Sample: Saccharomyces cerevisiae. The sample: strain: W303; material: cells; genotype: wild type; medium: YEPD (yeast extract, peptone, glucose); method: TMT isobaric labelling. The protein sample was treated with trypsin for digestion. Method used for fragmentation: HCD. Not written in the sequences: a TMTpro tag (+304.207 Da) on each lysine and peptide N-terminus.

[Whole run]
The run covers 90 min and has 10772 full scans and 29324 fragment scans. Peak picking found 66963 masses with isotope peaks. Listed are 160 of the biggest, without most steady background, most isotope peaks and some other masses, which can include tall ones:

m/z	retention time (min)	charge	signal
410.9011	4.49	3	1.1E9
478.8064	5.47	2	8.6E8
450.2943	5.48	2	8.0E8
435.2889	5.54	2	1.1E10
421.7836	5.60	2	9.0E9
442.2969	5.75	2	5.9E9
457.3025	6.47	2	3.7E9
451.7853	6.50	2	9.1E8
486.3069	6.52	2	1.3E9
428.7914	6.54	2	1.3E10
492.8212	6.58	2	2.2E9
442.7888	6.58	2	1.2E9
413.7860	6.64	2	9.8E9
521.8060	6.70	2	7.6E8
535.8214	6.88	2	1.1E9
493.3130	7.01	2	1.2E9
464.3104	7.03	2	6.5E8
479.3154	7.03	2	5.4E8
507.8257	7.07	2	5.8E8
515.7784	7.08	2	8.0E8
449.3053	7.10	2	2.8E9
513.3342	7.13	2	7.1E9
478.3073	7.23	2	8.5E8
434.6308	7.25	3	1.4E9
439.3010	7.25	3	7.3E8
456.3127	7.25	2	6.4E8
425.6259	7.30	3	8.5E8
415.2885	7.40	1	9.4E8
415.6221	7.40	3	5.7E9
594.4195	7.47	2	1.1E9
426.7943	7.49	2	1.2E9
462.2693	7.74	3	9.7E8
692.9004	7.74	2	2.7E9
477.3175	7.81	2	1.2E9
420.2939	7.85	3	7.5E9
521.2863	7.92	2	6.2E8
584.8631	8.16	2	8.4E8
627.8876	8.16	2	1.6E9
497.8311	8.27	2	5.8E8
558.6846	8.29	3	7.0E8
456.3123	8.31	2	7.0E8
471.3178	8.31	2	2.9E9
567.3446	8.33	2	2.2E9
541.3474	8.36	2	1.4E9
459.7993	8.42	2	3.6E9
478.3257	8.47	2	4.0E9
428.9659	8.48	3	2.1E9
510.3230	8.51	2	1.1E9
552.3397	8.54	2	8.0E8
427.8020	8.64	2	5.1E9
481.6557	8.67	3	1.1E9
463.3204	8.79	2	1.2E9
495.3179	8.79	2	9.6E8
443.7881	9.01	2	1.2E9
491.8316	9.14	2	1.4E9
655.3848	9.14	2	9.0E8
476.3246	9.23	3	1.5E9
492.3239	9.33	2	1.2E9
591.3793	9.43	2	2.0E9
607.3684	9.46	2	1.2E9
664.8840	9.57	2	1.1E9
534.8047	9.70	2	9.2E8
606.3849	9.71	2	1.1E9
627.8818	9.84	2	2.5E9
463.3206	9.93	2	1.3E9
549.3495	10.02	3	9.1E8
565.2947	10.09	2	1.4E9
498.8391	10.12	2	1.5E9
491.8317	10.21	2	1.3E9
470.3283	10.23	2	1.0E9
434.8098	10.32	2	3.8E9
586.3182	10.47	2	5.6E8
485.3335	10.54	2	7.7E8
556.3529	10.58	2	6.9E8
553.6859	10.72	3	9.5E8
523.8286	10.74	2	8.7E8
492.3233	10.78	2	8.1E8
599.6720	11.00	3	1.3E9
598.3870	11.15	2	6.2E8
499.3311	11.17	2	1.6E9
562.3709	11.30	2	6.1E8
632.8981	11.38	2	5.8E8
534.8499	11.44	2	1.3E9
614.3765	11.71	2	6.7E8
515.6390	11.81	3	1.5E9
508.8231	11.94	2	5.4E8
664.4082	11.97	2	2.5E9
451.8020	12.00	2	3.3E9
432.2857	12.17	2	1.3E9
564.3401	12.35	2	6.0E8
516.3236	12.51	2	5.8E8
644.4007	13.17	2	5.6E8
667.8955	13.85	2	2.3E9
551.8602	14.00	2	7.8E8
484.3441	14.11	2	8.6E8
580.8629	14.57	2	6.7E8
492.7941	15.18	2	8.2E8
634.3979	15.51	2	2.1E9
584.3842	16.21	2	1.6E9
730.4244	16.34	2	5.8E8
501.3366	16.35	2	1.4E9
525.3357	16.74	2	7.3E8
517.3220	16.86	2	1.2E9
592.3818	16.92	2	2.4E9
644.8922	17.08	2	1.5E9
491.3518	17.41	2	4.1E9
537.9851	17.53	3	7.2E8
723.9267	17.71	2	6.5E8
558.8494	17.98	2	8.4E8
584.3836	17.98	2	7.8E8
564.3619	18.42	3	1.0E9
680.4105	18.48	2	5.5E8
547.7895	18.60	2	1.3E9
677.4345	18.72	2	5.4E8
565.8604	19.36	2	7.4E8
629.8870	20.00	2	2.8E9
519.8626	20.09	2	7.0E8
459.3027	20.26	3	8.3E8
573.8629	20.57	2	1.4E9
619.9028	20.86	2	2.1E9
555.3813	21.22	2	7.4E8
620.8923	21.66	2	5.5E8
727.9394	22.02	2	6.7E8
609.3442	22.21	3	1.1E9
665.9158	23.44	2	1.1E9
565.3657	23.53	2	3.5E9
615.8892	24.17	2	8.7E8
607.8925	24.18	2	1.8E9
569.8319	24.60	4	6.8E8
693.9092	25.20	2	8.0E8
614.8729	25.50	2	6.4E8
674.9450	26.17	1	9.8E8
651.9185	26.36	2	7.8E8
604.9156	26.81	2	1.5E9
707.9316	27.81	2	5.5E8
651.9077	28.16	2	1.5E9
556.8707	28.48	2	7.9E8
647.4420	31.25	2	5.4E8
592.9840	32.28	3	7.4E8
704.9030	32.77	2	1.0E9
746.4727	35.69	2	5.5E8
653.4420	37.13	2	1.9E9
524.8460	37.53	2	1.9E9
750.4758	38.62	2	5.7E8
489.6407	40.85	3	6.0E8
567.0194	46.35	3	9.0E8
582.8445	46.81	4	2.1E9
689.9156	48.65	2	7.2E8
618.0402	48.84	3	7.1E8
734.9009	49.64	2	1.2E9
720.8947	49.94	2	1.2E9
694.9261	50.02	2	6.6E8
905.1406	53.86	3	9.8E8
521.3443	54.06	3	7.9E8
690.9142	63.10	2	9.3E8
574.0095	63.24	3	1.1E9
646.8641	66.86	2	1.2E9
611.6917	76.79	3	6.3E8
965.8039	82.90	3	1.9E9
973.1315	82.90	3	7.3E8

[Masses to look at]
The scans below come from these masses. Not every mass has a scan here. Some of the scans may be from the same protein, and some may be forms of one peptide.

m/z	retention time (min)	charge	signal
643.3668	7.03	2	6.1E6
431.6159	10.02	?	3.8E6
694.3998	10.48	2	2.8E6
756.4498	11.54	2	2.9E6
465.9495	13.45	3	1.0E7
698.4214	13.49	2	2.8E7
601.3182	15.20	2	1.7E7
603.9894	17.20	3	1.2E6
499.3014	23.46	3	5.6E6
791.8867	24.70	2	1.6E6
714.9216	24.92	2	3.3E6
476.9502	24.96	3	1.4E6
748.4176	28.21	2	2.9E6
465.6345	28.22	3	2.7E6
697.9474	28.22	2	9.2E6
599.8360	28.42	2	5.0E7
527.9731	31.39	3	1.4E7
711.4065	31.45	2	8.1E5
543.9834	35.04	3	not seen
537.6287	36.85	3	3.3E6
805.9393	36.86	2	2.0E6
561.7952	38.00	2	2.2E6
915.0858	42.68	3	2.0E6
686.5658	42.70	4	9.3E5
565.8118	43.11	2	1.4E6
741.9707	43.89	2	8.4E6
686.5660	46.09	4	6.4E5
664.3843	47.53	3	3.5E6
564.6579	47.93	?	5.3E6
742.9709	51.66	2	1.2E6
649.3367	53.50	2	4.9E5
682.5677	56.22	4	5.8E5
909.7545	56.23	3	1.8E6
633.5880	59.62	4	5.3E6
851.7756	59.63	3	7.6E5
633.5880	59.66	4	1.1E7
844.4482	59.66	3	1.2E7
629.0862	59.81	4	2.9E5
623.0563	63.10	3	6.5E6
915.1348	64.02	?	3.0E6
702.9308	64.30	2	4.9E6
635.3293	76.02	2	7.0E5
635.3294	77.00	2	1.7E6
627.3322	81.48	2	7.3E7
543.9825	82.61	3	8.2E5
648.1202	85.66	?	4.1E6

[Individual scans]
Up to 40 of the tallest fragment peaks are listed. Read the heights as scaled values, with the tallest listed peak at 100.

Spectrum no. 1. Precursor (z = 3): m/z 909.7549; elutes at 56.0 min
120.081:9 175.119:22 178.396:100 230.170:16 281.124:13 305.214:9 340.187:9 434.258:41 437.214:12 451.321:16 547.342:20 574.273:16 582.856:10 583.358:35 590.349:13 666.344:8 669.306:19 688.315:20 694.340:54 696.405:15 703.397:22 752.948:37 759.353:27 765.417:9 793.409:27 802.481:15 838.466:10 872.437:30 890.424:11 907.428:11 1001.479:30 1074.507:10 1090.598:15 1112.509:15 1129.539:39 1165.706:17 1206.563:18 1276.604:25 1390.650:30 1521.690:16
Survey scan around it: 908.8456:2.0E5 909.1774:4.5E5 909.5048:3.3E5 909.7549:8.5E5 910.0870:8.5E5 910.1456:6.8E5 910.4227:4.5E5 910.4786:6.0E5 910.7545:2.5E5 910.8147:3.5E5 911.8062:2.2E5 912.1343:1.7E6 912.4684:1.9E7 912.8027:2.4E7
Peptide: EMEVDPSNMNFQELANHFDR [0.99]
Peak annotations: imm. F = 120.081 | y_1 = 175.119 | cleaved tag = 305.214 | b_1 = 434.258 | y_3 = 437.214 | y_4 = 574.273 | a_3 = 666.344 | y_5 = 688.315 | b_3 = 694.340 | y_6 = 759.353 | a_4 = 765.417 | b_4 = 793.409 | y_7 = 872.437 | b_5-H2O = 890.424 | y_8 = 1001.479 | b_7-H2O = 1074.507 | y_9-NH3 = 1112.509 | y_9 = 1129.539 | b_8 = 1206.563 | y_10 = 1276.604 | y_11 = 1390.650 | y_12 = 1521.690

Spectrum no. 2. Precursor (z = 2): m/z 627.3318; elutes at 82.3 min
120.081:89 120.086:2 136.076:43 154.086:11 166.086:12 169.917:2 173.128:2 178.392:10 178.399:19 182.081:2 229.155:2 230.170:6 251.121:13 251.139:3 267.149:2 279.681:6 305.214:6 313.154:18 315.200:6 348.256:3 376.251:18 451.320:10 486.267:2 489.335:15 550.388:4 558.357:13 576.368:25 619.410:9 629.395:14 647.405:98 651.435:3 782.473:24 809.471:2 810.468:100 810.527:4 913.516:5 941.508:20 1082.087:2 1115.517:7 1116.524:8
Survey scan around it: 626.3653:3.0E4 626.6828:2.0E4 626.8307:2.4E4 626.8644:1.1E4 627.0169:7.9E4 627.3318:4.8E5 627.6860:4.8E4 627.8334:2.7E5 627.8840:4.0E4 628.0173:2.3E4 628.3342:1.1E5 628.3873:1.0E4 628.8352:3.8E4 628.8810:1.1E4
Peptide: ALSAYMFF [0.99]
Peak annotations: imm. F = 120.081 | imm. Y = 136.076 | y_1 = 166.086 | cleaved tag = 305.214 | y_2 = 313.154 | a_1 = 348.256 | b_1 = 376.251 | b_2 = 489.335 | b_3-H2O = 558.357 | b_3 = 576.368 | a_4 = 619.410 | b_4-H2O = 629.395 | b_4 = 647.405 | a_5 = 782.473 | b_5 = 810.468 | a_6 = 913.516 | b_6 = 941.508

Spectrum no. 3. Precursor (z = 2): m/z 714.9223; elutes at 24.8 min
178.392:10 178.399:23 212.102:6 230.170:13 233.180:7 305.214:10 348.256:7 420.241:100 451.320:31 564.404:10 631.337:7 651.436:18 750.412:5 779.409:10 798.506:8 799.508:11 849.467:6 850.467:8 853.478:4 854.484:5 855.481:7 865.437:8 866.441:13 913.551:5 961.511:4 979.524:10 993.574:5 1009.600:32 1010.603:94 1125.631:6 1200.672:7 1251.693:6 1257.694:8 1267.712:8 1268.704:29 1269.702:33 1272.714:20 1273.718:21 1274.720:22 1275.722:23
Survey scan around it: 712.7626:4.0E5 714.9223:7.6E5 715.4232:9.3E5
Peptide: DPNFSIK [0.85]; or other [0.15]
Peak annotations: cleaved tag = 305.214 | b_1 = 420.241 | y_1 = 451.320 | y_2 = 564.404 | b_3 = 631.337 | y_3 = 651.436 | y_4 = 798.506 | b_5 = 865.437 | y_6 = 1009.600

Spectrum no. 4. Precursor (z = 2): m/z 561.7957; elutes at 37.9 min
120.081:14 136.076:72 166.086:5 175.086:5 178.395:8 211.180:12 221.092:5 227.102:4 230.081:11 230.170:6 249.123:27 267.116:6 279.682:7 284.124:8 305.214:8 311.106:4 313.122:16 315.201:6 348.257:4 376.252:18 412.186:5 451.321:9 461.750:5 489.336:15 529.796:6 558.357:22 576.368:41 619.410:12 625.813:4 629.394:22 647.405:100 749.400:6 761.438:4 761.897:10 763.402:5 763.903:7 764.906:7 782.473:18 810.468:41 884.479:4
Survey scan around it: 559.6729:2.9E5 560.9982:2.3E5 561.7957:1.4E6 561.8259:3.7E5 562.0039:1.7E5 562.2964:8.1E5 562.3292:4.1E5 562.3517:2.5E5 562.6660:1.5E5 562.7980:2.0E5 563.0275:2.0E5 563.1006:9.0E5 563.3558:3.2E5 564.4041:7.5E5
Compared with scan 2, this peptide measures about 131.07 Da lighter. Shared peaks include scan 2's b_1, b_2, b_3, b_4, b_5 and y_1.
Peptide: ALSAYM(ox)F [0.99]
Peak annotations: imm. F = 120.081 | imm. Y = 136.076 | y_1 = 166.086 | y_2-CH4SO = 249.123 | cleaved tag = 305.214 | int(YM(ox)) = 311.106 | y_2 = 313.122 | a_1 = 348.257 | b_1 = 376.252 | y_3-CH4SO = 412.186 | b_2 = 489.336 | parent-CH4SO²⁺ = 529.796 | b_3-H2O = 558.357 | b_3 = 576.368 | a_4 = 619.410 | b_4-H2O = 629.394 | b_4 = 647.405 | a_5 = 782.473 | b_5 = 810.468

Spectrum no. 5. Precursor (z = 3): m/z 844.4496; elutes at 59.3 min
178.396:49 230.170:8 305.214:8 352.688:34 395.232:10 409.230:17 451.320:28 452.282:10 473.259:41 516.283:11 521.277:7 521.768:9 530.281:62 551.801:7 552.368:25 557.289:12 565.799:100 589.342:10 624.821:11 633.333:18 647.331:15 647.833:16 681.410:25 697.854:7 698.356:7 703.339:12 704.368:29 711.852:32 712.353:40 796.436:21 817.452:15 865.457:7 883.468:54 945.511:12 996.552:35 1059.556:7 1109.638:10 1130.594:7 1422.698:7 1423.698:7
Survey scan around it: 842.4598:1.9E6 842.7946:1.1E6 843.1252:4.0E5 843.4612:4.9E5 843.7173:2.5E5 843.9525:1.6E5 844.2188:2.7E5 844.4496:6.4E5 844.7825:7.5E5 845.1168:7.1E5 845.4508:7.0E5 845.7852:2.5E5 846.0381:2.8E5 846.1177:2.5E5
Peptide: FHDLQNAYEILSDETK [0.99]
Peak annotations: cleaved tag = 305.214 | b_3²⁺ = 352.688 | b_4²⁺ = 409.230 | y_1 = 451.320 | b_1 = 452.282 | b_5²⁺ = 473.259 | b_6-H2O²⁺ = 521.277 | b_6-NH3²⁺ = 521.768 | b_6²⁺ = 530.281 | y_2 = 552.368 | b_7-NH3²⁺ = 557.289 | b_7²⁺ = 565.799 | b_2 = 589.342 | b_8²⁺ = 647.331 | b_8²⁺ isotope = 647.833 | y_3 = 681.410 | b_9-NH3²⁺ = 703.339 | b_3 = 704.368 | b_9²⁺ = 711.852 | b_9²⁺ isotope = 712.353 | y_4 = 796.436 | b_4 = 817.452 | y_5-H2O = 865.457 | y_5 = 883.468 | b_5 = 945.511 | y_6 = 996.552 | b_6 = 1059.556 | y_7 = 1109.638 | b_7 = 1130.594 | b_9 = 1422.698 | b_9 isotope = 1423.698

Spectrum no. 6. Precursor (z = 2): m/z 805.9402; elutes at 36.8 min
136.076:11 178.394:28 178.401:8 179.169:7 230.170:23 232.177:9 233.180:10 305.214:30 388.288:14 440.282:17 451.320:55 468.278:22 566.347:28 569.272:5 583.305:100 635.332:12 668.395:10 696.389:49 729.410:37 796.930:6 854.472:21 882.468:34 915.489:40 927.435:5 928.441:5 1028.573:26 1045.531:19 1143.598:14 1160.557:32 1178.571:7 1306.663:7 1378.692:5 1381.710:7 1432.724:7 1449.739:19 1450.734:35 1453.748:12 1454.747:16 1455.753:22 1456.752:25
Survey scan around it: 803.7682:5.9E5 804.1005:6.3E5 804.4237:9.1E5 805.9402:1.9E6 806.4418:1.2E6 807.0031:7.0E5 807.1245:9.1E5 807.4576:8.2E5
Peptide: YDIWYDK [0.99]
Peak annotations: imm. Y = 136.076 | cleaved tag = 305.214 | a_1 = 440.282 | y_1 = 451.320 | b_1 = 468.278 | y_2 = 566.347 | b_2 = 583.305 | a_3 = 668.395 | b_3 = 696.389 | y_3 = 729.410 | parent-H2O²⁺ = 796.930 | a_4 = 854.472 | b_4 = 882.468 | y_4 = 915.489 | y_5 = 1028.573 | b_5 = 1045.531 | y_6 = 1143.598 | b_6 = 1160.557

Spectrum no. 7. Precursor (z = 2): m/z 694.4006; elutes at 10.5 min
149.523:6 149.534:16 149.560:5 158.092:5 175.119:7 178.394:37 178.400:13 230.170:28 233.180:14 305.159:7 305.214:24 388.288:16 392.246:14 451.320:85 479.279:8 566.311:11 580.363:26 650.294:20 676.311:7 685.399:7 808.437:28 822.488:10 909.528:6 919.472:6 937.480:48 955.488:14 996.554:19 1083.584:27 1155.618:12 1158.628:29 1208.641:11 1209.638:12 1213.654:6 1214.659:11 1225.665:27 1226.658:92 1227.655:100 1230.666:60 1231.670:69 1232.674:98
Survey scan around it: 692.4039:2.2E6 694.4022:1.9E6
Peptide: SSSELEK [0.98]
Peak annotations: cleaved tag = 305.214 | b_1 = 392.246 | y_1 = 451.320 | b_2 = 479.279 | b_3 = 566.311 | y_2 = 580.363 | parent-H2O²⁺ = 685.399 | b_5 = 808.437 | y_4 = 822.488 | y_5 = 909.528 | b_6-H2O = 919.472 | b_6 = 937.480 | y_6 = 996.554

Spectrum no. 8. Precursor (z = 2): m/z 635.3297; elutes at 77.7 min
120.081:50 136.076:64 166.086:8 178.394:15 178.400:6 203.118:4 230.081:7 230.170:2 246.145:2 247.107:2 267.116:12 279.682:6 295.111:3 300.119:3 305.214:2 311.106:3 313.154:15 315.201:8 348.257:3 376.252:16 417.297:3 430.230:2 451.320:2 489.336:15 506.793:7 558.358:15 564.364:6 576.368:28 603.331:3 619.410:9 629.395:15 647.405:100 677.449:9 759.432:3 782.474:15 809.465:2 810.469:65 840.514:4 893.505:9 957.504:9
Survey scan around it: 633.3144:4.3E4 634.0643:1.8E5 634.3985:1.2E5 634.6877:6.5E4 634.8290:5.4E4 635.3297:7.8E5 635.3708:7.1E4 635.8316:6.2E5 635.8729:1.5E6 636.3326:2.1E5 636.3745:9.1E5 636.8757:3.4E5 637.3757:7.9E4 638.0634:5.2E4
Compared with scan 2, this peptide measures about 16.00 Da heavier. Shared peaks include that scan's b_1, b_2, b_3, b_4, b_5, y_1 and y_2. Shifted by that mass: scan 2's b_6 to 957.504.
Peptide: ALSAYM(ox)FF [0.99]
Peak annotations: imm. F = 120.081 | imm. Y = 136.076 | y_1 = 166.086 | int(M(ox)F-CO) = 267.116 | int(M(ox)F) = 295.111 | cleaved tag = 305.214 | int(YM(ox)) = 311.106 | y_2 = 313.154 | a_1 = 348.257 | b_1 = 376.252 | b_2 = 489.336 | b_3-H2O = 558.358 | b_3 = 576.368 | parent-CH4SO²⁺ = 603.331 | a_4 = 619.410 | b_4-H2O = 629.395 | b_4 = 647.405 | a_5 = 782.474 | b_5 = 810.469 | b_6-CH4SO = 893.505 | b_6 = 957.504

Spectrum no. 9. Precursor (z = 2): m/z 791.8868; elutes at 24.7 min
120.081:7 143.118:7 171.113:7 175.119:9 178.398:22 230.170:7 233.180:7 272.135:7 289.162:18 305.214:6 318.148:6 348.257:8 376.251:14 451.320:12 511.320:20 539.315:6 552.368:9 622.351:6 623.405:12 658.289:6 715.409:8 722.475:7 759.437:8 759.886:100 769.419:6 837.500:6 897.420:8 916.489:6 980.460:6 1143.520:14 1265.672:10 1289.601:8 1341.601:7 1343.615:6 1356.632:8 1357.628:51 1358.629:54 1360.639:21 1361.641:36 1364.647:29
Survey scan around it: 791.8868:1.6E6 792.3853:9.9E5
Peptide: AYM(ox)FFANENR [0.80]; or other [0.20]
Peak annotations: imm. F = 120.081 | y_1 = 175.119 | y_2-NH3 = 272.135 | y_2 = 289.162 | cleaved tag = 305.214 | a_1 = 348.257 | b_1 = 376.251 | a_2 = 511.320 | b_2 = 539.315 | b_3-CH4SO = 622.351 | parent-CH4SO²⁺ = 759.886 | b_4-CH4SO = 769.419 | y_7 = 897.420 | b_5-CH4SO = 916.489 | y_8-CH4SO = 980.460 | y_9-CH4SO = 1143.520

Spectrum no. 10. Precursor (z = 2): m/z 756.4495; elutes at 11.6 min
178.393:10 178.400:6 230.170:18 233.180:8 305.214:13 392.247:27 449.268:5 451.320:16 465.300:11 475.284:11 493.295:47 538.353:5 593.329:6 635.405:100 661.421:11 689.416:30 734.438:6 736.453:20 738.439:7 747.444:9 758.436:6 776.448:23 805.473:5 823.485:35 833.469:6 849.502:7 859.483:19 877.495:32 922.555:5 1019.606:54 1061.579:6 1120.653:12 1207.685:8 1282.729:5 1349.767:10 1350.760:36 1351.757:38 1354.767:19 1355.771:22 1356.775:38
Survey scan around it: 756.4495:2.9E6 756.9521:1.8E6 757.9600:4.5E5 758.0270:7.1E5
Peptide: STPVSTPSK [0.99]
Peak annotations: cleaved tag = 305.214 | b_1 = 392.247 | y_1 = 451.320 | a_2 = 465.300 | b_2-H2O = 475.284 | b_2 = 493.295 | y_2 = 538.353 | y_3 = 635.405 | a_4 = 661.421 | b_4 = 689.416 | y_4 = 736.453 | parent-H2O²⁺ = 747.444 | b_5-H2O = 758.436 | b_5 = 776.448 | y_5-H2O = 805.473 | y_5 = 823.485 | a_6 = 849.502 | b_6-H2O = 859.483 | b_6 = 877.495 | y_6 = 922.555 | y_7 = 1019.606 | b_8 = 1061.579 | y_8 = 1120.653

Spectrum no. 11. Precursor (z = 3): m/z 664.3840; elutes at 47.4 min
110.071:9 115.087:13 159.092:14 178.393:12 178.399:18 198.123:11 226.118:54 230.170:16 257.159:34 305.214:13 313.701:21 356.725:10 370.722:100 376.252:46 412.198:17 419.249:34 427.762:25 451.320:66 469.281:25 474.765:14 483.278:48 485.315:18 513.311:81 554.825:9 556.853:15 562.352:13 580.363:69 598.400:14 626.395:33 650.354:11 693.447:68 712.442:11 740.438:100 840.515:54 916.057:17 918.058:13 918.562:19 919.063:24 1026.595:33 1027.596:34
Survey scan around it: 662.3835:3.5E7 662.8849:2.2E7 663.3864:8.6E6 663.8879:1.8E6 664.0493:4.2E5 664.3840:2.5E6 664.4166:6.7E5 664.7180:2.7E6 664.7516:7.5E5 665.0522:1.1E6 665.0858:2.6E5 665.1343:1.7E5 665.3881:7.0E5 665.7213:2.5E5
Peptide: AHLNPQWFLEK [0.99]
Peak annotations: imm. H = 110.071 | imm. W = 159.092 | int(PQ-CO) = 198.123 | int(PQ) = 226.118 | b_2²⁺ = 257.159 | cleaved tag = 305.214 | b_3²⁺ = 313.701 | b_4²⁺ = 370.722 | b_1 = 376.252 | int(PQW) = 412.198 | b_5²⁺ = 419.249 | y_1 = 451.320 | b_6-NH3²⁺ = 474.765 | b_6²⁺ = 483.278 | a_2 = 485.315 | b_2 = 513.311 | y_2-H2O = 562.352 | y_2 = 580.363 | a_3 = 598.400 | b_3 = 626.395 | y_3 = 693.447 | a_4 = 712.442 | b_4 = 740.438 | y_4 = 840.515 | y_5 = 1026.595 | y_5 isotope = 1027.596

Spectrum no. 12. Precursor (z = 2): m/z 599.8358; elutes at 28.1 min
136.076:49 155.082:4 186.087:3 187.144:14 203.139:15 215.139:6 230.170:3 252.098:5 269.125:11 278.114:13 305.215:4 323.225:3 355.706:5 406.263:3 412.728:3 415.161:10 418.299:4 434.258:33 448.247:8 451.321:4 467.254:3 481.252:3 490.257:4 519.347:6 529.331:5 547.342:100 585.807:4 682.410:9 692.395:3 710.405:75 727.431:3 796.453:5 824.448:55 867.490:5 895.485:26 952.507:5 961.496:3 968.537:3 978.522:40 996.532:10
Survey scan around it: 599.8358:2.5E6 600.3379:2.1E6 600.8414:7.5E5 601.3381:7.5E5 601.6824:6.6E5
Peptide: ELYNATLA [0.90]
Peak annotations: imm. Y = 136.076 | int(NA) = 186.087 | int(TL-CO) = 187.144 | y_2 = 203.139 | int(TL) = 215.139 | int(YN) = 278.114 | cleaved tag = 305.215 | a_1 = 406.263 | b_1 = 434.258 | a_2 = 519.347 | b_2-H2O = 529.331 | b_2 = 547.342 | a_3 = 682.410 | b_3-H2O = 692.395 | b_3 = 710.405 | a_4 = 796.453 | b_4 = 824.448 | a_5 = 867.490 | b_5 = 895.485 | a_6 = 968.537 | b_6-H2O = 978.522 | b_6 = 996.532

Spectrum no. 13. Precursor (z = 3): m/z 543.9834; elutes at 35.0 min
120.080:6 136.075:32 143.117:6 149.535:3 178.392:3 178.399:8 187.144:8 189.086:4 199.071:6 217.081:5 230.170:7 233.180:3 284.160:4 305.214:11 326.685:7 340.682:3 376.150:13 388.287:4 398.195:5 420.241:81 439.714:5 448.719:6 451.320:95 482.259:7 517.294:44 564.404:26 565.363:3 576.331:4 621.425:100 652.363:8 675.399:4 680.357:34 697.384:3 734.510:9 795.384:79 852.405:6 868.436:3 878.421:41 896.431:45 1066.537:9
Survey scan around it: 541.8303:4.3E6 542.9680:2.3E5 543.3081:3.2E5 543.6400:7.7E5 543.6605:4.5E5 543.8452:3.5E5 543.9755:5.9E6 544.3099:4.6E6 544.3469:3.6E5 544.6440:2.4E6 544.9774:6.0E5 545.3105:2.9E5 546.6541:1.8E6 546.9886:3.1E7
Peptide: DPYDTLGLK [0.99]
Peak annotations: imm. Y = 136.075 | int(DT-CO) = 189.086 | int(DT-H2O) = 199.071 | int(DT) = 217.081 | cleaved tag = 305.214 | int(PYD) = 376.150 | b_1 = 420.241 | y_1 = 451.320 | b_2 = 517.294 | y_2 = 564.404 | y_3 = 621.425 | a_3 = 652.363 | b_3 = 680.357 | y_4 = 734.510 | b_4 = 795.384 | a_5 = 868.436 | b_5-H2O = 878.421 | b_5 = 896.431 | b_7 = 1066.537

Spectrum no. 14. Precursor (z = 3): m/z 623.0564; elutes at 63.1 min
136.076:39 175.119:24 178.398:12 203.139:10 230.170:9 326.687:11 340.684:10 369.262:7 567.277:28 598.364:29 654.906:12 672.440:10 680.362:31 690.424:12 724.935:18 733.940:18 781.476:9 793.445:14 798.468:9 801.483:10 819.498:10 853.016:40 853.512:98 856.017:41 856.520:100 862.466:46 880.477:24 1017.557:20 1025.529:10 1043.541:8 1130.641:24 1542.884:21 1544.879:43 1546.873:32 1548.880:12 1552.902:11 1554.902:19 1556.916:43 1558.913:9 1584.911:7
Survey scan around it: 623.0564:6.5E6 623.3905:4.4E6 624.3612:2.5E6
Peptide: KLSEEIASLLR [0.99]
Peak annotations: y_1 = 175.119 | b_1²⁺ = 369.262 | b_5²⁺ = 598.364 | b_6²⁺ = 654.906 | y_6 = 672.440 | b_7²⁺ = 690.424 | b_8-H2O²⁺ = 724.935 | b_8²⁺ = 733.940 | b_9-H2O²⁺ = 781.476 | y_7 = 801.483 | y_9 = 1017.557 | y_10 = 1130.641

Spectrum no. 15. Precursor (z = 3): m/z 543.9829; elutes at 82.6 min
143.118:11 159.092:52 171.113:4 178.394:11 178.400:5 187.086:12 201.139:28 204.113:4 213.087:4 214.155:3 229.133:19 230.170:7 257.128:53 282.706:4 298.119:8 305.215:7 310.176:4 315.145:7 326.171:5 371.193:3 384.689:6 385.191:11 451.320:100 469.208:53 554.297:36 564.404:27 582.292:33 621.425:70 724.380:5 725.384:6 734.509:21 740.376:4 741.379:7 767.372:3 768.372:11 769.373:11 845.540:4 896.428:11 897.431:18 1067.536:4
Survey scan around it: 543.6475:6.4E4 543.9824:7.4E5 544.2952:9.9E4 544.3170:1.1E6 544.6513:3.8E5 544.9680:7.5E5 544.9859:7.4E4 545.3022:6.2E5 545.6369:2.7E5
The same precursor as scan 13, but 48 min later. Recurring here: scan 13's b_5, y_1, y_2, y_3 and y_4.
Peptide: DPYDTLGLK [0.90]
Peak annotations: y_2²⁺ = 282.706 | cleaved tag = 305.215 | y_1 = 451.320 | y_2 = 564.404 | y_3 = 621.425 | y_4 = 734.509 | b_5 = 896.428

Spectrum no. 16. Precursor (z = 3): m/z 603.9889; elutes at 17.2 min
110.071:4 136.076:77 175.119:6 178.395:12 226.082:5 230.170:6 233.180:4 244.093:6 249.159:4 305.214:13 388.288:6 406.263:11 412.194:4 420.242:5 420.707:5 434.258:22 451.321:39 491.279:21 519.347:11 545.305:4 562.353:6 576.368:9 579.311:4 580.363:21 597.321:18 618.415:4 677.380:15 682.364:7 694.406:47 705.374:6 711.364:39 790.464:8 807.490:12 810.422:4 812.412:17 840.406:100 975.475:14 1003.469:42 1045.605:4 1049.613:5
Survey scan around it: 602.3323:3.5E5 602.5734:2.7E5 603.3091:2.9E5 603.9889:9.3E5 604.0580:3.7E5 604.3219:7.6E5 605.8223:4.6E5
Peptide: EYNEYINEK [0.99]
Peak annotations: imm. Y = 136.076 | int(NE-H2O) = 226.082 | int(NE) = 244.093 | cleaved tag = 305.214 | a_1 = 406.263 | b_1 = 434.258 | y_1 = 451.321 | y_2-H2O = 562.353 | b_2-H2O = 579.311 | y_2 = 580.363 | b_2 = 597.321 | y_3-NH3 = 677.380 | y_3 = 694.406 | b_3 = 711.364 | y_4-NH3 = 790.464 | y_4 = 807.490 | a_4 = 812.412 | b_4 = 840.406 | a_5 = 975.475 | b_5 = 1003.469

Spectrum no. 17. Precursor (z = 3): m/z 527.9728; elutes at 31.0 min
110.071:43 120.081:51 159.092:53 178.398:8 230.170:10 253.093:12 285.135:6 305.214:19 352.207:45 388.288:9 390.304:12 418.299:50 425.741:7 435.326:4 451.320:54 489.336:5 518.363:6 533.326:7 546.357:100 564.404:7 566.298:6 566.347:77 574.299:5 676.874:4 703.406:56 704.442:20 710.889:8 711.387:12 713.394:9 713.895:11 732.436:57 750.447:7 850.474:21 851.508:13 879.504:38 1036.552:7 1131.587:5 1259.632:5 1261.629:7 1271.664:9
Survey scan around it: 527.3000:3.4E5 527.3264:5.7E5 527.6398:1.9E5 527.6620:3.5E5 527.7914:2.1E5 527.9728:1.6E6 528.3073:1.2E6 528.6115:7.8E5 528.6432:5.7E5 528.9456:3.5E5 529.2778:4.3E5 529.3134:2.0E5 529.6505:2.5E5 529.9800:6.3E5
Peptide: IQWFHDK [0.99]
Peak annotations: imm. H = 110.071 | imm. F = 120.081 | imm. W = 159.092 | int(HD) = 253.093 | int(FH) = 285.135 | cleaved tag = 305.214 | y_3²⁺ = 352.207 | a_1 = 390.304 | b_1 = 418.299 | y_4²⁺ = 425.741 | y_1 = 451.320 | a_2 = 518.363 | b_2 = 546.357 | b_6²⁺ = 566.298 | y_2 = 566.347 | y_6-NH3²⁺ = 574.299 | y_3 = 703.406 | a_3 = 704.442 | b_3 = 732.436 | y_4 = 850.474 | a_4 = 851.508 | b_4 = 879.504 | y_5 = 1036.552 | b_6 = 1131.587

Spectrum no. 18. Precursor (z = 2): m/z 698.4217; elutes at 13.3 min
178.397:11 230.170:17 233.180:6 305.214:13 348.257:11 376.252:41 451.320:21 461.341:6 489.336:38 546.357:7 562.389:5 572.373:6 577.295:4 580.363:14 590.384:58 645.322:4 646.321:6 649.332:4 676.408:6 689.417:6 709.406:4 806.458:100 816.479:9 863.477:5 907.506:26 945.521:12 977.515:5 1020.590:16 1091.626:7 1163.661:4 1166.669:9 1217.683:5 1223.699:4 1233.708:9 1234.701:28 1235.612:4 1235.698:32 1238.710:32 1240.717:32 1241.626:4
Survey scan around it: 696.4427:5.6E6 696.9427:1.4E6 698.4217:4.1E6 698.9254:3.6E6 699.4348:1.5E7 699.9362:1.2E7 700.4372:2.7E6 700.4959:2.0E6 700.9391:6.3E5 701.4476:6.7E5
Peptide: ALTPEEK [0.99]
Peak annotations: cleaved tag = 305.214 | a_1 = 348.257 | b_1 = 376.252 | y_1 = 451.320 | a_2 = 461.341 | b_2 = 489.336 | a_3 = 562.389 | b_3-H2O = 572.373 | y_2 = 580.363 | b_3 = 590.384 | parent-H2O²⁺ = 689.417 | y_3 = 709.406 | y_4 = 806.458 | b_5 = 816.479 | y_5 = 907.506 | b_6 = 945.521 | y_6 = 1020.590

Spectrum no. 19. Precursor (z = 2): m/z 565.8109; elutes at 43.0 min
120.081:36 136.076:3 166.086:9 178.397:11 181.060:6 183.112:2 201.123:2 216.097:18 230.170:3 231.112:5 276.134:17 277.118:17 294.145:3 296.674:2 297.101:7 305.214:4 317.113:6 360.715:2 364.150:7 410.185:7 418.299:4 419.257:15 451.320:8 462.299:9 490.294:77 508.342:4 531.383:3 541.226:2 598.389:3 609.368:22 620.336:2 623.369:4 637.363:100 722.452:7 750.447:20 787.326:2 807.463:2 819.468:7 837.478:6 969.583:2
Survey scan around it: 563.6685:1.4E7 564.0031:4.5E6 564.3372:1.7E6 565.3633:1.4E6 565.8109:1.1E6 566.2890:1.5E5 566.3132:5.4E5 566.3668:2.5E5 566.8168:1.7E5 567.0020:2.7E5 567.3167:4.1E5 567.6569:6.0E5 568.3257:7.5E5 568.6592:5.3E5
Peptide: NAFISQF [0.99]
Peak annotations: imm. F = 120.081 | y_1 = 166.086 | int(IS-H2O) = 183.112 | int(IS) = 201.123 | int(SQ) = 216.097 | y_2-H2O = 276.134 | y_2-NH3 = 277.118 | y_2 = 294.145 | cleaved tag = 305.214 | y_3-NH3 = 364.150 | b_1 = 419.257 | a_2 = 462.299 | b_2 = 490.294 | a_3 = 609.368 | b_3-NH3 = 620.336 | b_3 = 637.363 | a_4 = 722.452 | b_4 = 750.447 | b_5-H2O = 819.468 | b_5 = 837.478

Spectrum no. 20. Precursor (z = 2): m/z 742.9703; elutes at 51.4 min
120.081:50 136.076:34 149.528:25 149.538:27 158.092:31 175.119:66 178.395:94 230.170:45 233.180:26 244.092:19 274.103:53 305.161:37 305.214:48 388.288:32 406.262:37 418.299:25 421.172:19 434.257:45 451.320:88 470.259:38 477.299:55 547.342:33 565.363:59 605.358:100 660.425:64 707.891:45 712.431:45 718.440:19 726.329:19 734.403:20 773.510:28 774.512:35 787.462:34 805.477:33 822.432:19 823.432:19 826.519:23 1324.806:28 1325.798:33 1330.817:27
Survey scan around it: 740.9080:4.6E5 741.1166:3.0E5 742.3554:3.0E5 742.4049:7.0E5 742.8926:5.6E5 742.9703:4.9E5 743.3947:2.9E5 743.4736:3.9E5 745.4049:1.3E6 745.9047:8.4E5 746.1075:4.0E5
Peptide: ELLLFGGK [0.99]
Peak annotations: imm. F = 120.081 | cleaved tag = 305.214 | a_1 = 406.262 | b_1 = 434.257 | y_1 = 451.320 | b_2 = 547.342 | y_3 = 565.363 | b_3 = 660.425 | y_4 = 712.431 | b_4 = 773.510

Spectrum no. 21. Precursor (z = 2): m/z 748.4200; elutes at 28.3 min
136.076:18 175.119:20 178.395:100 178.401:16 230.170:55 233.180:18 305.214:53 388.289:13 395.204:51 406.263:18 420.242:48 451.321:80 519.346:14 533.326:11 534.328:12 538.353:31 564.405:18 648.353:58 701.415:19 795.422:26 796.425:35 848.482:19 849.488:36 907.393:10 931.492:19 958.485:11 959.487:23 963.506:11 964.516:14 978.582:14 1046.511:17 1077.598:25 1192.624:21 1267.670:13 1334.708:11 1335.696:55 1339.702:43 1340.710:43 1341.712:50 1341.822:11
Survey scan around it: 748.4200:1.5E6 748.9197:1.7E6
Peptide: DIDFYSK [0.99]
Peak annotations: imm. Y = 136.076 | cleaved tag = 305.214 | b_1 = 420.242 | y_1 = 451.321 | b_2 = 533.326 | y_2 = 538.353 | b_3 = 648.353 | y_3 = 701.415 | b_4 = 795.422 | y_4 = 848.482 | b_5 = 958.485 | y_5 = 963.506

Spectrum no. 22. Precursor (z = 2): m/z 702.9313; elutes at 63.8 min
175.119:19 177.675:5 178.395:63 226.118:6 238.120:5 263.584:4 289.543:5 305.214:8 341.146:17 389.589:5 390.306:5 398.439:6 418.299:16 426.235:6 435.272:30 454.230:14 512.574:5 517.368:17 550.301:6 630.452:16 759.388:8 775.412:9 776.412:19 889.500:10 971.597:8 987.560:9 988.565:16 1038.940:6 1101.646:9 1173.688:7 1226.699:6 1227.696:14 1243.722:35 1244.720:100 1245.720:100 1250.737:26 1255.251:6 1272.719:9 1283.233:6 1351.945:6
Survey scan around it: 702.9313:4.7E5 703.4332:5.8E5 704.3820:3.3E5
Peptide: IVLPQDLFR [0.99]
Peak annotations: y_1 = 175.119 | cleaved tag = 305.214 | a_1 = 390.306 | b_1 = 418.299 | y_3 = 435.272 | b_2 = 517.368 | y_4 = 550.301 | b_3 = 630.452 | y_6 = 775.412 | y_8 = 987.560

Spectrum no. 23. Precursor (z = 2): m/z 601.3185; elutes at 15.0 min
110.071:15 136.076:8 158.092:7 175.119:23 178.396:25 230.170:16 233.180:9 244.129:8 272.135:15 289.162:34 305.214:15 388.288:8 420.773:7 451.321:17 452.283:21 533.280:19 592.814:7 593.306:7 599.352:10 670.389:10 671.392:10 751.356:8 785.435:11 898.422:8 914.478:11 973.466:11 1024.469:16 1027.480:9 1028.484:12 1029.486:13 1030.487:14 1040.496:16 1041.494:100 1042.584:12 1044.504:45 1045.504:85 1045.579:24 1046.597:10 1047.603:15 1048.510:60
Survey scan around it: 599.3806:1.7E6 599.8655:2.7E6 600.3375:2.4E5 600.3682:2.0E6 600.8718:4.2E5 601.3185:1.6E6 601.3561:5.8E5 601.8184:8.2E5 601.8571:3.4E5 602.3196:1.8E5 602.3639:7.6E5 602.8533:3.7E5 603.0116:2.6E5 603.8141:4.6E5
Peptide: FFANENR [0.98]
Peak annotations: y_1-NH3 = 158.092 | y_1 = 175.119 | y_2-NH3 = 272.135 | y_2 = 289.162 | cleaved tag = 305.214 | b_1 = 452.283 | b_2 = 599.352 | b_3 = 670.389

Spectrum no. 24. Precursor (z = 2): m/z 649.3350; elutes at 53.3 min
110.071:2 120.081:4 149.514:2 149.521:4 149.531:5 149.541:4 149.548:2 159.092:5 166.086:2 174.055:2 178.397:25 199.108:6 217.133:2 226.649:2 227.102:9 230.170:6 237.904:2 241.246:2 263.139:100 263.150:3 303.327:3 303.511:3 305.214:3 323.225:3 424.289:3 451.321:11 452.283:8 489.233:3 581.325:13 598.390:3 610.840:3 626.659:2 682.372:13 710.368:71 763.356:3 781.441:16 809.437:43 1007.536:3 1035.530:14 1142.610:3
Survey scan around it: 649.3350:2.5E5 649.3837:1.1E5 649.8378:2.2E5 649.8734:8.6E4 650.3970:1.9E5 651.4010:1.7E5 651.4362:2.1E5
Peptide: FEEVPEPF [0.99]
Peak annotations: imm. F = 120.081 | y_1 = 166.086 | int(PE-CO) = 199.108 | int(PE) = 227.102 | y_2 = 263.139 | cleaved tag = 305.214 | a_1 = 424.289 | b_1 = 452.283 | y_4 = 489.233 | b_2 = 581.325 | a_3 = 682.372 | b_3 = 710.368 | a_4 = 781.441 | b_4 = 809.437 | a_6 = 1007.536 | b_6 = 1035.530

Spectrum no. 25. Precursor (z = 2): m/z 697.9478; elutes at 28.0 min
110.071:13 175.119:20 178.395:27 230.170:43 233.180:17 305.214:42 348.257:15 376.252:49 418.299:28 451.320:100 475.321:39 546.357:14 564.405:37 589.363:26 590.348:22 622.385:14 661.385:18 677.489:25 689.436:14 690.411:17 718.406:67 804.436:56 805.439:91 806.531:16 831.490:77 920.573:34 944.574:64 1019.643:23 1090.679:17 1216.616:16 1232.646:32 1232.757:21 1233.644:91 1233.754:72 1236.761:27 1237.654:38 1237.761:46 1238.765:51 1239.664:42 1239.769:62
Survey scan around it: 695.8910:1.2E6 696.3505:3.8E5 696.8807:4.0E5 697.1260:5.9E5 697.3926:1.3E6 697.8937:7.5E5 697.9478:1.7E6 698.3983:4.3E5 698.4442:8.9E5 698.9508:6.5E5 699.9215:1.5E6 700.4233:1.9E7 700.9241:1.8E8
Peptide: AVNELIK [0.99]
Peak annotations: cleaved tag = 305.214 | a_1 = 348.257 | b_1 = 376.252 | y_1 = 451.320 | b_2 = 475.321 | y_2 = 564.405 | b_3 = 589.363 | y_3 = 677.489 | parent-NH3²⁺ = 689.436 | a_4 = 690.411 | b_4 = 718.406 | y_4 = 806.531 | b_5 = 831.490 | y_5 = 920.573 | b_6 = 944.574 | y_6 = 1019.643

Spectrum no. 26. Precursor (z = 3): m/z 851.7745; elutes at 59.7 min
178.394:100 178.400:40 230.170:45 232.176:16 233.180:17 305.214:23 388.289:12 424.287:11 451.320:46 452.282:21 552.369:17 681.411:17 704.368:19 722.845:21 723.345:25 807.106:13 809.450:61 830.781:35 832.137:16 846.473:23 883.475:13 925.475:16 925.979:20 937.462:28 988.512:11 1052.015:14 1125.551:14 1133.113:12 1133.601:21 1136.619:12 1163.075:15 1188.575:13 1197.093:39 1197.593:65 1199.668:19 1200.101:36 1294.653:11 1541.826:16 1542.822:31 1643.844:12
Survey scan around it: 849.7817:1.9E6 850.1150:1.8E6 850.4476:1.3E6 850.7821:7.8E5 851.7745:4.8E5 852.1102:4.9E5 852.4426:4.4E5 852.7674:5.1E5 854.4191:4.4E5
Peptide: FHDLQNAYEILSDETK + a sodium ion in place of a proton (+21.982 Da) (site open) [0.40]; or other [0.60]
Peak annotations: cleaved tag = 305.214 | a_1 = 424.287 | y_1 = 451.320 | b_1 = 452.282 | y_2 = 552.369 | y_3 = 681.411 | b_3 = 704.368 | b_9²⁺ = 722.845 | b_9²⁺ isotope = 723.345 | y_5 = 883.475 | y_13²⁺ = 925.475 | y_13²⁺ isotope = 925.979 | b_15²⁺ = 1052.015

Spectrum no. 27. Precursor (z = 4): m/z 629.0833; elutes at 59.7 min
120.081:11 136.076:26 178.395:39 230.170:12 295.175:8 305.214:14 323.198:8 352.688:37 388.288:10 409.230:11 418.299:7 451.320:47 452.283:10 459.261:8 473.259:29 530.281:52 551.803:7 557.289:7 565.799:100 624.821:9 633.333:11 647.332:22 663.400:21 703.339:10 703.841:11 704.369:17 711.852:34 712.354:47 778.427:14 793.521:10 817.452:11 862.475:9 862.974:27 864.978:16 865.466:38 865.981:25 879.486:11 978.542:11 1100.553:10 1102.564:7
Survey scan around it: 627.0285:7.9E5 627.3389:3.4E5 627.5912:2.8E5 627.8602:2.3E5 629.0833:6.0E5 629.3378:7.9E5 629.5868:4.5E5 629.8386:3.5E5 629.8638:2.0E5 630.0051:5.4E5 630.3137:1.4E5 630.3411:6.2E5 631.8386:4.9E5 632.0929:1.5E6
Peptide: FHDLQNAYEILSDET(-h2o)K [0.50]; or FHDLQNAYEILSDE(-h2o)TK [0.30]; or FHDLQNAYEILSD(-h2o)ETK [0.10]
Peak annotations under the best match: imm. F = 120.081 | imm. Y = 136.076 | b_2²⁺ = 295.175 | cleaved tag = 305.214 | y_3-H2O²⁺ = 323.198 | b_3²⁺ = 352.688 | b_4²⁺ = 409.230 | y_1 = 451.320 | b_1 = 452.283 | b_5²⁺ = 473.259 | b_6²⁺ = 530.281 | b_7-NH3²⁺ = 557.289 | b_7²⁺ = 565.799 | b_8²⁺ = 647.332 | y_3 = 663.400 | b_9-NH3²⁺ = 703.339 | b_9-NH3²⁺ isotope = 703.841 | b_3 = 704.369 | b_9²⁺ = 711.852 | b_9²⁺ isotope = 712.354 | y_4 = 778.427 | b_4 = 817.452 | y_5 = 865.466 | y_6 = 978.542

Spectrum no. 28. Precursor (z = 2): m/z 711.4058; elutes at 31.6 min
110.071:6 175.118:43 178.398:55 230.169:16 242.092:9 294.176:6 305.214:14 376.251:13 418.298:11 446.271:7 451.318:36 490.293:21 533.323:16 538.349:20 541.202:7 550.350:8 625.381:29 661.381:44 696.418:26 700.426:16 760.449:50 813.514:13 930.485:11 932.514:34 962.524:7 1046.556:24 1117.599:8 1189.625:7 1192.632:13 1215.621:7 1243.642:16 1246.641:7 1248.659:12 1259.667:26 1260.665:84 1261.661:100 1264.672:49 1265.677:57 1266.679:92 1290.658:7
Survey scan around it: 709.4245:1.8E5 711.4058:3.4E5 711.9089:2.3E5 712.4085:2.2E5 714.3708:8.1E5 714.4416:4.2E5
Peptide: ANPLLFSAER [0.75]; or other [0.25]
Peak annotations: y_1 = 175.118 | cleaved tag = 305.214 | b_1 = 376.251 | b_2 = 490.293 | b_4 = 700.426 | b_5 = 813.514 | y_8 = 932.514 | y_9 = 1046.556

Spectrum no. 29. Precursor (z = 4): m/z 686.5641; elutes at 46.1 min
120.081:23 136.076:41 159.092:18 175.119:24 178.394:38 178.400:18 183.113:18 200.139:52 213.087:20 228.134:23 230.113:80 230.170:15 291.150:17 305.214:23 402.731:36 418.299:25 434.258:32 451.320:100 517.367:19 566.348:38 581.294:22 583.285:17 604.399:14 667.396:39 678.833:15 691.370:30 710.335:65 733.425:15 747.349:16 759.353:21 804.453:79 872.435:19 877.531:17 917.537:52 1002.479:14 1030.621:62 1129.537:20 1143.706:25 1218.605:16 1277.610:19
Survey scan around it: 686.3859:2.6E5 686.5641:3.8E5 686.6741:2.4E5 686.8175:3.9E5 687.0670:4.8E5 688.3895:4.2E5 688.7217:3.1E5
Compared with scan 1, the neutral mass is about 15.98 Da heavier. Shared peaks include scan 1's b_1, y_1, y_6, y_7 and y_9. Moved by the same mass: that scan's b_3 to 710.335.
Peptide: EM(ox)EVDPSNMNFQELANHFDR [0.90]
Peak annotations: imm. F = 120.081 | y_1 = 175.119 | y_5³⁺ = 230.113 | cleaved tag = 305.214 | b_1 = 434.258 | b_2 = 581.294 | b_3 = 710.335 | y_6 = 759.353 | y_7 = 872.435 | y_9 = 1129.537

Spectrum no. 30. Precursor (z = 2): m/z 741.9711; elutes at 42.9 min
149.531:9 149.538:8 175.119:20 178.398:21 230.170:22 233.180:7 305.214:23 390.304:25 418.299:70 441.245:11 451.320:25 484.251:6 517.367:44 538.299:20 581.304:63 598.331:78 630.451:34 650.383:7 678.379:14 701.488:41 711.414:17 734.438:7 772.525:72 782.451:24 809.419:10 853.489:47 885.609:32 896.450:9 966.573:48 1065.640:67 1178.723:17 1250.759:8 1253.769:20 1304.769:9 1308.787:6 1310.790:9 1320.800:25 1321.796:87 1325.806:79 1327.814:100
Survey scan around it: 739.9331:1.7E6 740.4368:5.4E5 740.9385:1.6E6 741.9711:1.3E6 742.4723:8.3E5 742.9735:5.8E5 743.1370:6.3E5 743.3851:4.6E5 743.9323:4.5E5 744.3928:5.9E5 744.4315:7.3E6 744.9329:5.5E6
Peptide: LVLAAIPPTQR [0.99]
Peak annotations: y_1 = 175.119 | cleaved tag = 305.214 | a_1 = 390.304 | b_1 = 418.299 | y_4-NH3 = 484.251 | b_2 = 517.367 | y_5-NH3 = 581.304 | y_5 = 598.331 | b_3 = 630.451 | b_4 = 701.488 | y_6 = 711.414 | b_5 = 772.525 | y_7 = 782.451 | y_8 = 853.489 | b_6 = 885.609 | y_9 = 966.573 | y_10 = 1065.640

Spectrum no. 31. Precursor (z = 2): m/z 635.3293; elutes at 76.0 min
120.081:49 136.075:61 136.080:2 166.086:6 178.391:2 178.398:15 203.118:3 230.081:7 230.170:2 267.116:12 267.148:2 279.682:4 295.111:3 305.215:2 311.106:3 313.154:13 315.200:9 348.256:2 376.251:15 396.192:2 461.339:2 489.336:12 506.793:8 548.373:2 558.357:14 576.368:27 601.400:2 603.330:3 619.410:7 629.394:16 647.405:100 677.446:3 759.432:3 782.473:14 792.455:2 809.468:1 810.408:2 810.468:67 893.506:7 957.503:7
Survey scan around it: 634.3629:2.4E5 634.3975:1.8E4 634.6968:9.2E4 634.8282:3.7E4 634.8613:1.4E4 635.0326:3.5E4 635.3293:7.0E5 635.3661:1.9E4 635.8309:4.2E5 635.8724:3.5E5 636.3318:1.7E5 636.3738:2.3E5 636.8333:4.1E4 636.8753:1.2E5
Same precursor as scan 8, but 2 min earlier. Recurring here: that scan's b_1, b_2, b_3, b_4, b_5, b_6, y_1 and y_2.
Peptide: ALSAYM(ox)FF [0.99]
Peak annotations: imm. F = 120.081 | imm. Y = 136.075 | y_1 = 166.086 | int(M(ox)F-CO) = 267.116 | int(M(ox)F) = 295.111 | cleaved tag = 305.215 | int(YM(ox)) = 311.106 | y_2 = 313.154 | a_1 = 348.256 | b_1 = 376.251 | y_3-CH4SO = 396.192 | a_2 = 461.339 | b_2 = 489.336 | a_3 = 548.373 | b_3-H2O = 558.357 | b_3 = 576.368 | parent-CH4SO²⁺ = 603.330 | a_4 = 619.410 | b_4-H2O = 629.394 | b_4 = 647.405 | a_5 = 782.473 | b_5-H2O = 792.455 | b_5 = 810.468 | b_6-CH4SO = 893.506 | b_6 = 957.503

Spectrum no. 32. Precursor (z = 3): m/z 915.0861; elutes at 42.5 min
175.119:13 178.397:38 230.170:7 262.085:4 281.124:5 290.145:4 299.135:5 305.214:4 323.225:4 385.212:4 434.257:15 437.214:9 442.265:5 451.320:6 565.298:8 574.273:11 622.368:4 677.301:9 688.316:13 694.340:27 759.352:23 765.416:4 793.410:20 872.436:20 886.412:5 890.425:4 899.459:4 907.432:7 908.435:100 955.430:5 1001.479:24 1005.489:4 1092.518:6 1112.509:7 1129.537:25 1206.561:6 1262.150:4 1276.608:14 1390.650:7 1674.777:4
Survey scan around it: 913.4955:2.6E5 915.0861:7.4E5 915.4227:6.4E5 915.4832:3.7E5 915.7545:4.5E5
The same neutral mass as scan 29, at another charge, but 4 min earlier. A modification may sit on another residue here, which would move the fragments between the two sites. The peaks in common include that scan's b_1, y_1, y_6, y_7 and y_9.
Peptide: EMEVDPSNM(ox)NFQELANHFDR [0.99]
Peak annotations: y_1 = 175.119 | int(NM(ox)) = 262.085 | int(PSN-H2O) = 281.124 | y_2 = 290.145 | int(PSN) = 299.135 | cleaved tag = 305.214 | b_1 = 434.257 | y_3 = 437.214 | b_2 = 565.298 | y_4 = 574.273 | y_5 = 688.316 | b_3 = 694.340 | y_6 = 759.352 | a_4 = 765.416 | b_4 = 793.410 | y_7 = 872.436 | b_5-H2O = 890.425 | b_5 = 908.435 | y_8 = 1001.479 | b_6 = 1005.489 | b_7 = 1092.518 | y_9-NH3 = 1112.509 | y_9 = 1129.537 | b_8 = 1206.561 | y_10 = 1276.608 | y_11 = 1390.650

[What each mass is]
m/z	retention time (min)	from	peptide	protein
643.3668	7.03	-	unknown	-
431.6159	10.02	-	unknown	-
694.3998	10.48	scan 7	SSSELEK	CIC1
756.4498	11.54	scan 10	STPVSTPSK	CIC1
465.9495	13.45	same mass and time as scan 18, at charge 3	ALTPEEK	NHP6A
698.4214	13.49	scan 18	ALTPEEK	NHP6A
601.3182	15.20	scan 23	FFANENR	NHP6A (or a close relative)
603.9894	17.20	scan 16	EYNEYINEK	SPL2
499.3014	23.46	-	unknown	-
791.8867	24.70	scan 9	AYM(ox)FFANENR (uncertain)	NHP6A (or a close relative), if the peptide is right
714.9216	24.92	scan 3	DPNFSIK	MDJ1
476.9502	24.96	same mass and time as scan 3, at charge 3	DPNFSIK	MDJ1
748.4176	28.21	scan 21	DIDFYSK	MRPL10
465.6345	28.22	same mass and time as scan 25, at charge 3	AVNELIK	CIC1
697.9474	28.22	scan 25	AVNELIK	CIC1
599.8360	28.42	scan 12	ELYNATLA	NHP6A
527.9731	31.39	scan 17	IQWFHDK	MRPL10
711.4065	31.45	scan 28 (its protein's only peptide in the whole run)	ANPLLFSAER (uncertain)	PEA2, if the peptide is right (rests on one peptide)
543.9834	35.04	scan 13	DPYDTLGLK	MDJ1
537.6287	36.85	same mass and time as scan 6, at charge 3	YDIWYDK	MDJ1
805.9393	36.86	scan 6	YDIWYDK	MDJ1
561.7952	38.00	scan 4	ALSAYM(ox)F	NHP6A
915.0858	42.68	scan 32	EMEVDPSNM(ox)NFQELANHFDR	MRPL44
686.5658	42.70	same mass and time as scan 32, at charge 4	EMEVDPSNM(ox)NFQELANHFDR	MRPL44
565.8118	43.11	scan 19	NAFISQF	CIC1
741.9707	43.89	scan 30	LVLAAIPPTQR	MRPL44
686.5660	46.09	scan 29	EM(ox)EVDPSNMNFQELANHFDR	MRPL44
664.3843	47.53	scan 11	AHLNPQWFLEK	MRPL10
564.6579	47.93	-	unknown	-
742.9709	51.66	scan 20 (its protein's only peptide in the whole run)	ELLLFGGK	DOA1 (rests on one peptide)
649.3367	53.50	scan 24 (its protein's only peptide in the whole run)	FEEVPEPF	ADE16 (rests on one peptide)
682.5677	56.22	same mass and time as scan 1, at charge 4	EMEVDPSNMNFQELANHFDR	MRPL44
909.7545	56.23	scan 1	EMEVDPSNMNFQELANHFDR	MRPL44
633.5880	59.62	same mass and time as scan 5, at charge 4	FHDLQNAYEILSDETK	MDJ1
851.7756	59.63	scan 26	FHDLQNAYEILSDETK and a sodium ion in place of a proton (+21.982 Da), position not fixed by the fragments (only a guess)	MDJ1, if the peptide is right
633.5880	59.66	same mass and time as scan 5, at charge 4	FHDLQNAYEILSDETK	MDJ1
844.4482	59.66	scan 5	FHDLQNAYEILSDETK	MDJ1
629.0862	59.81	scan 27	FHDLQNAYEILSDET(-h2o)K (site uncertain)	MDJ1
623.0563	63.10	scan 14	KLSEEIASLLR	SPL2
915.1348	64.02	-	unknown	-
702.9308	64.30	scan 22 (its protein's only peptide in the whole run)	IVLPQDLFR	COS1 (or a close relative) (rests on one peptide)
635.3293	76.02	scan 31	ALSAYM(ox)FF	NHP6A
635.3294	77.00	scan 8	ALSAYM(ox)FF	NHP6A
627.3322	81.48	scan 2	ALSAYMFF	NHP6A
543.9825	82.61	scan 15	DPYDTLGLK	MDJ1
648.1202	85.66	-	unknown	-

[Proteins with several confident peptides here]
- Scans 1, 29, 30 and 32: 2 peptides of Large ribosomal subunit protein mL53 (MRPL44, P19956). These scans cover residues 25-35 and 65-84 of its 98 residues.
- Scans 2, 4, 8, 12, 18, 23 and 31: 5 peptides of Non-histone chromosomal protein 6A (NHP6A, P11632). These scans cover residues 24-36, 61-67 and 86-93 of its 93 residues. 1 of the peptides could also come from a close relative. Scan 9 may belong here too.
- Scans 3, 5, 6, 13, 15 and 27: 4 peptides of DnaJ homolog 1, mitochondrial (MDJ1, P35191). These scans cover residues 61-69, 102-117, 352-358 and 361-367 of its 511 residues. Scan 26 may belong here too.
- Scans 7, 10, 19 and 25: 4 peptides of Proteasome-interacting protein CIC1 (CIC1, P38779). These scans cover residues 10-18, 40-46, 171-177 and 357-363 of its 376 residues.
- Scans 11, 17 and 21: 3 peptides of Large ribosomal subunit protein uL15m (MRPL10, P36520). These scans cover residues 138-144, 222-232 and 247-253 of its 322 residues.
- Scans 14 and 16: 2 peptides of Putative cyclin-dependent kinase inhibitor SPL2 (SPL2, P38839). These scans cover residues 57-67 and 98-106 of its 148 residues.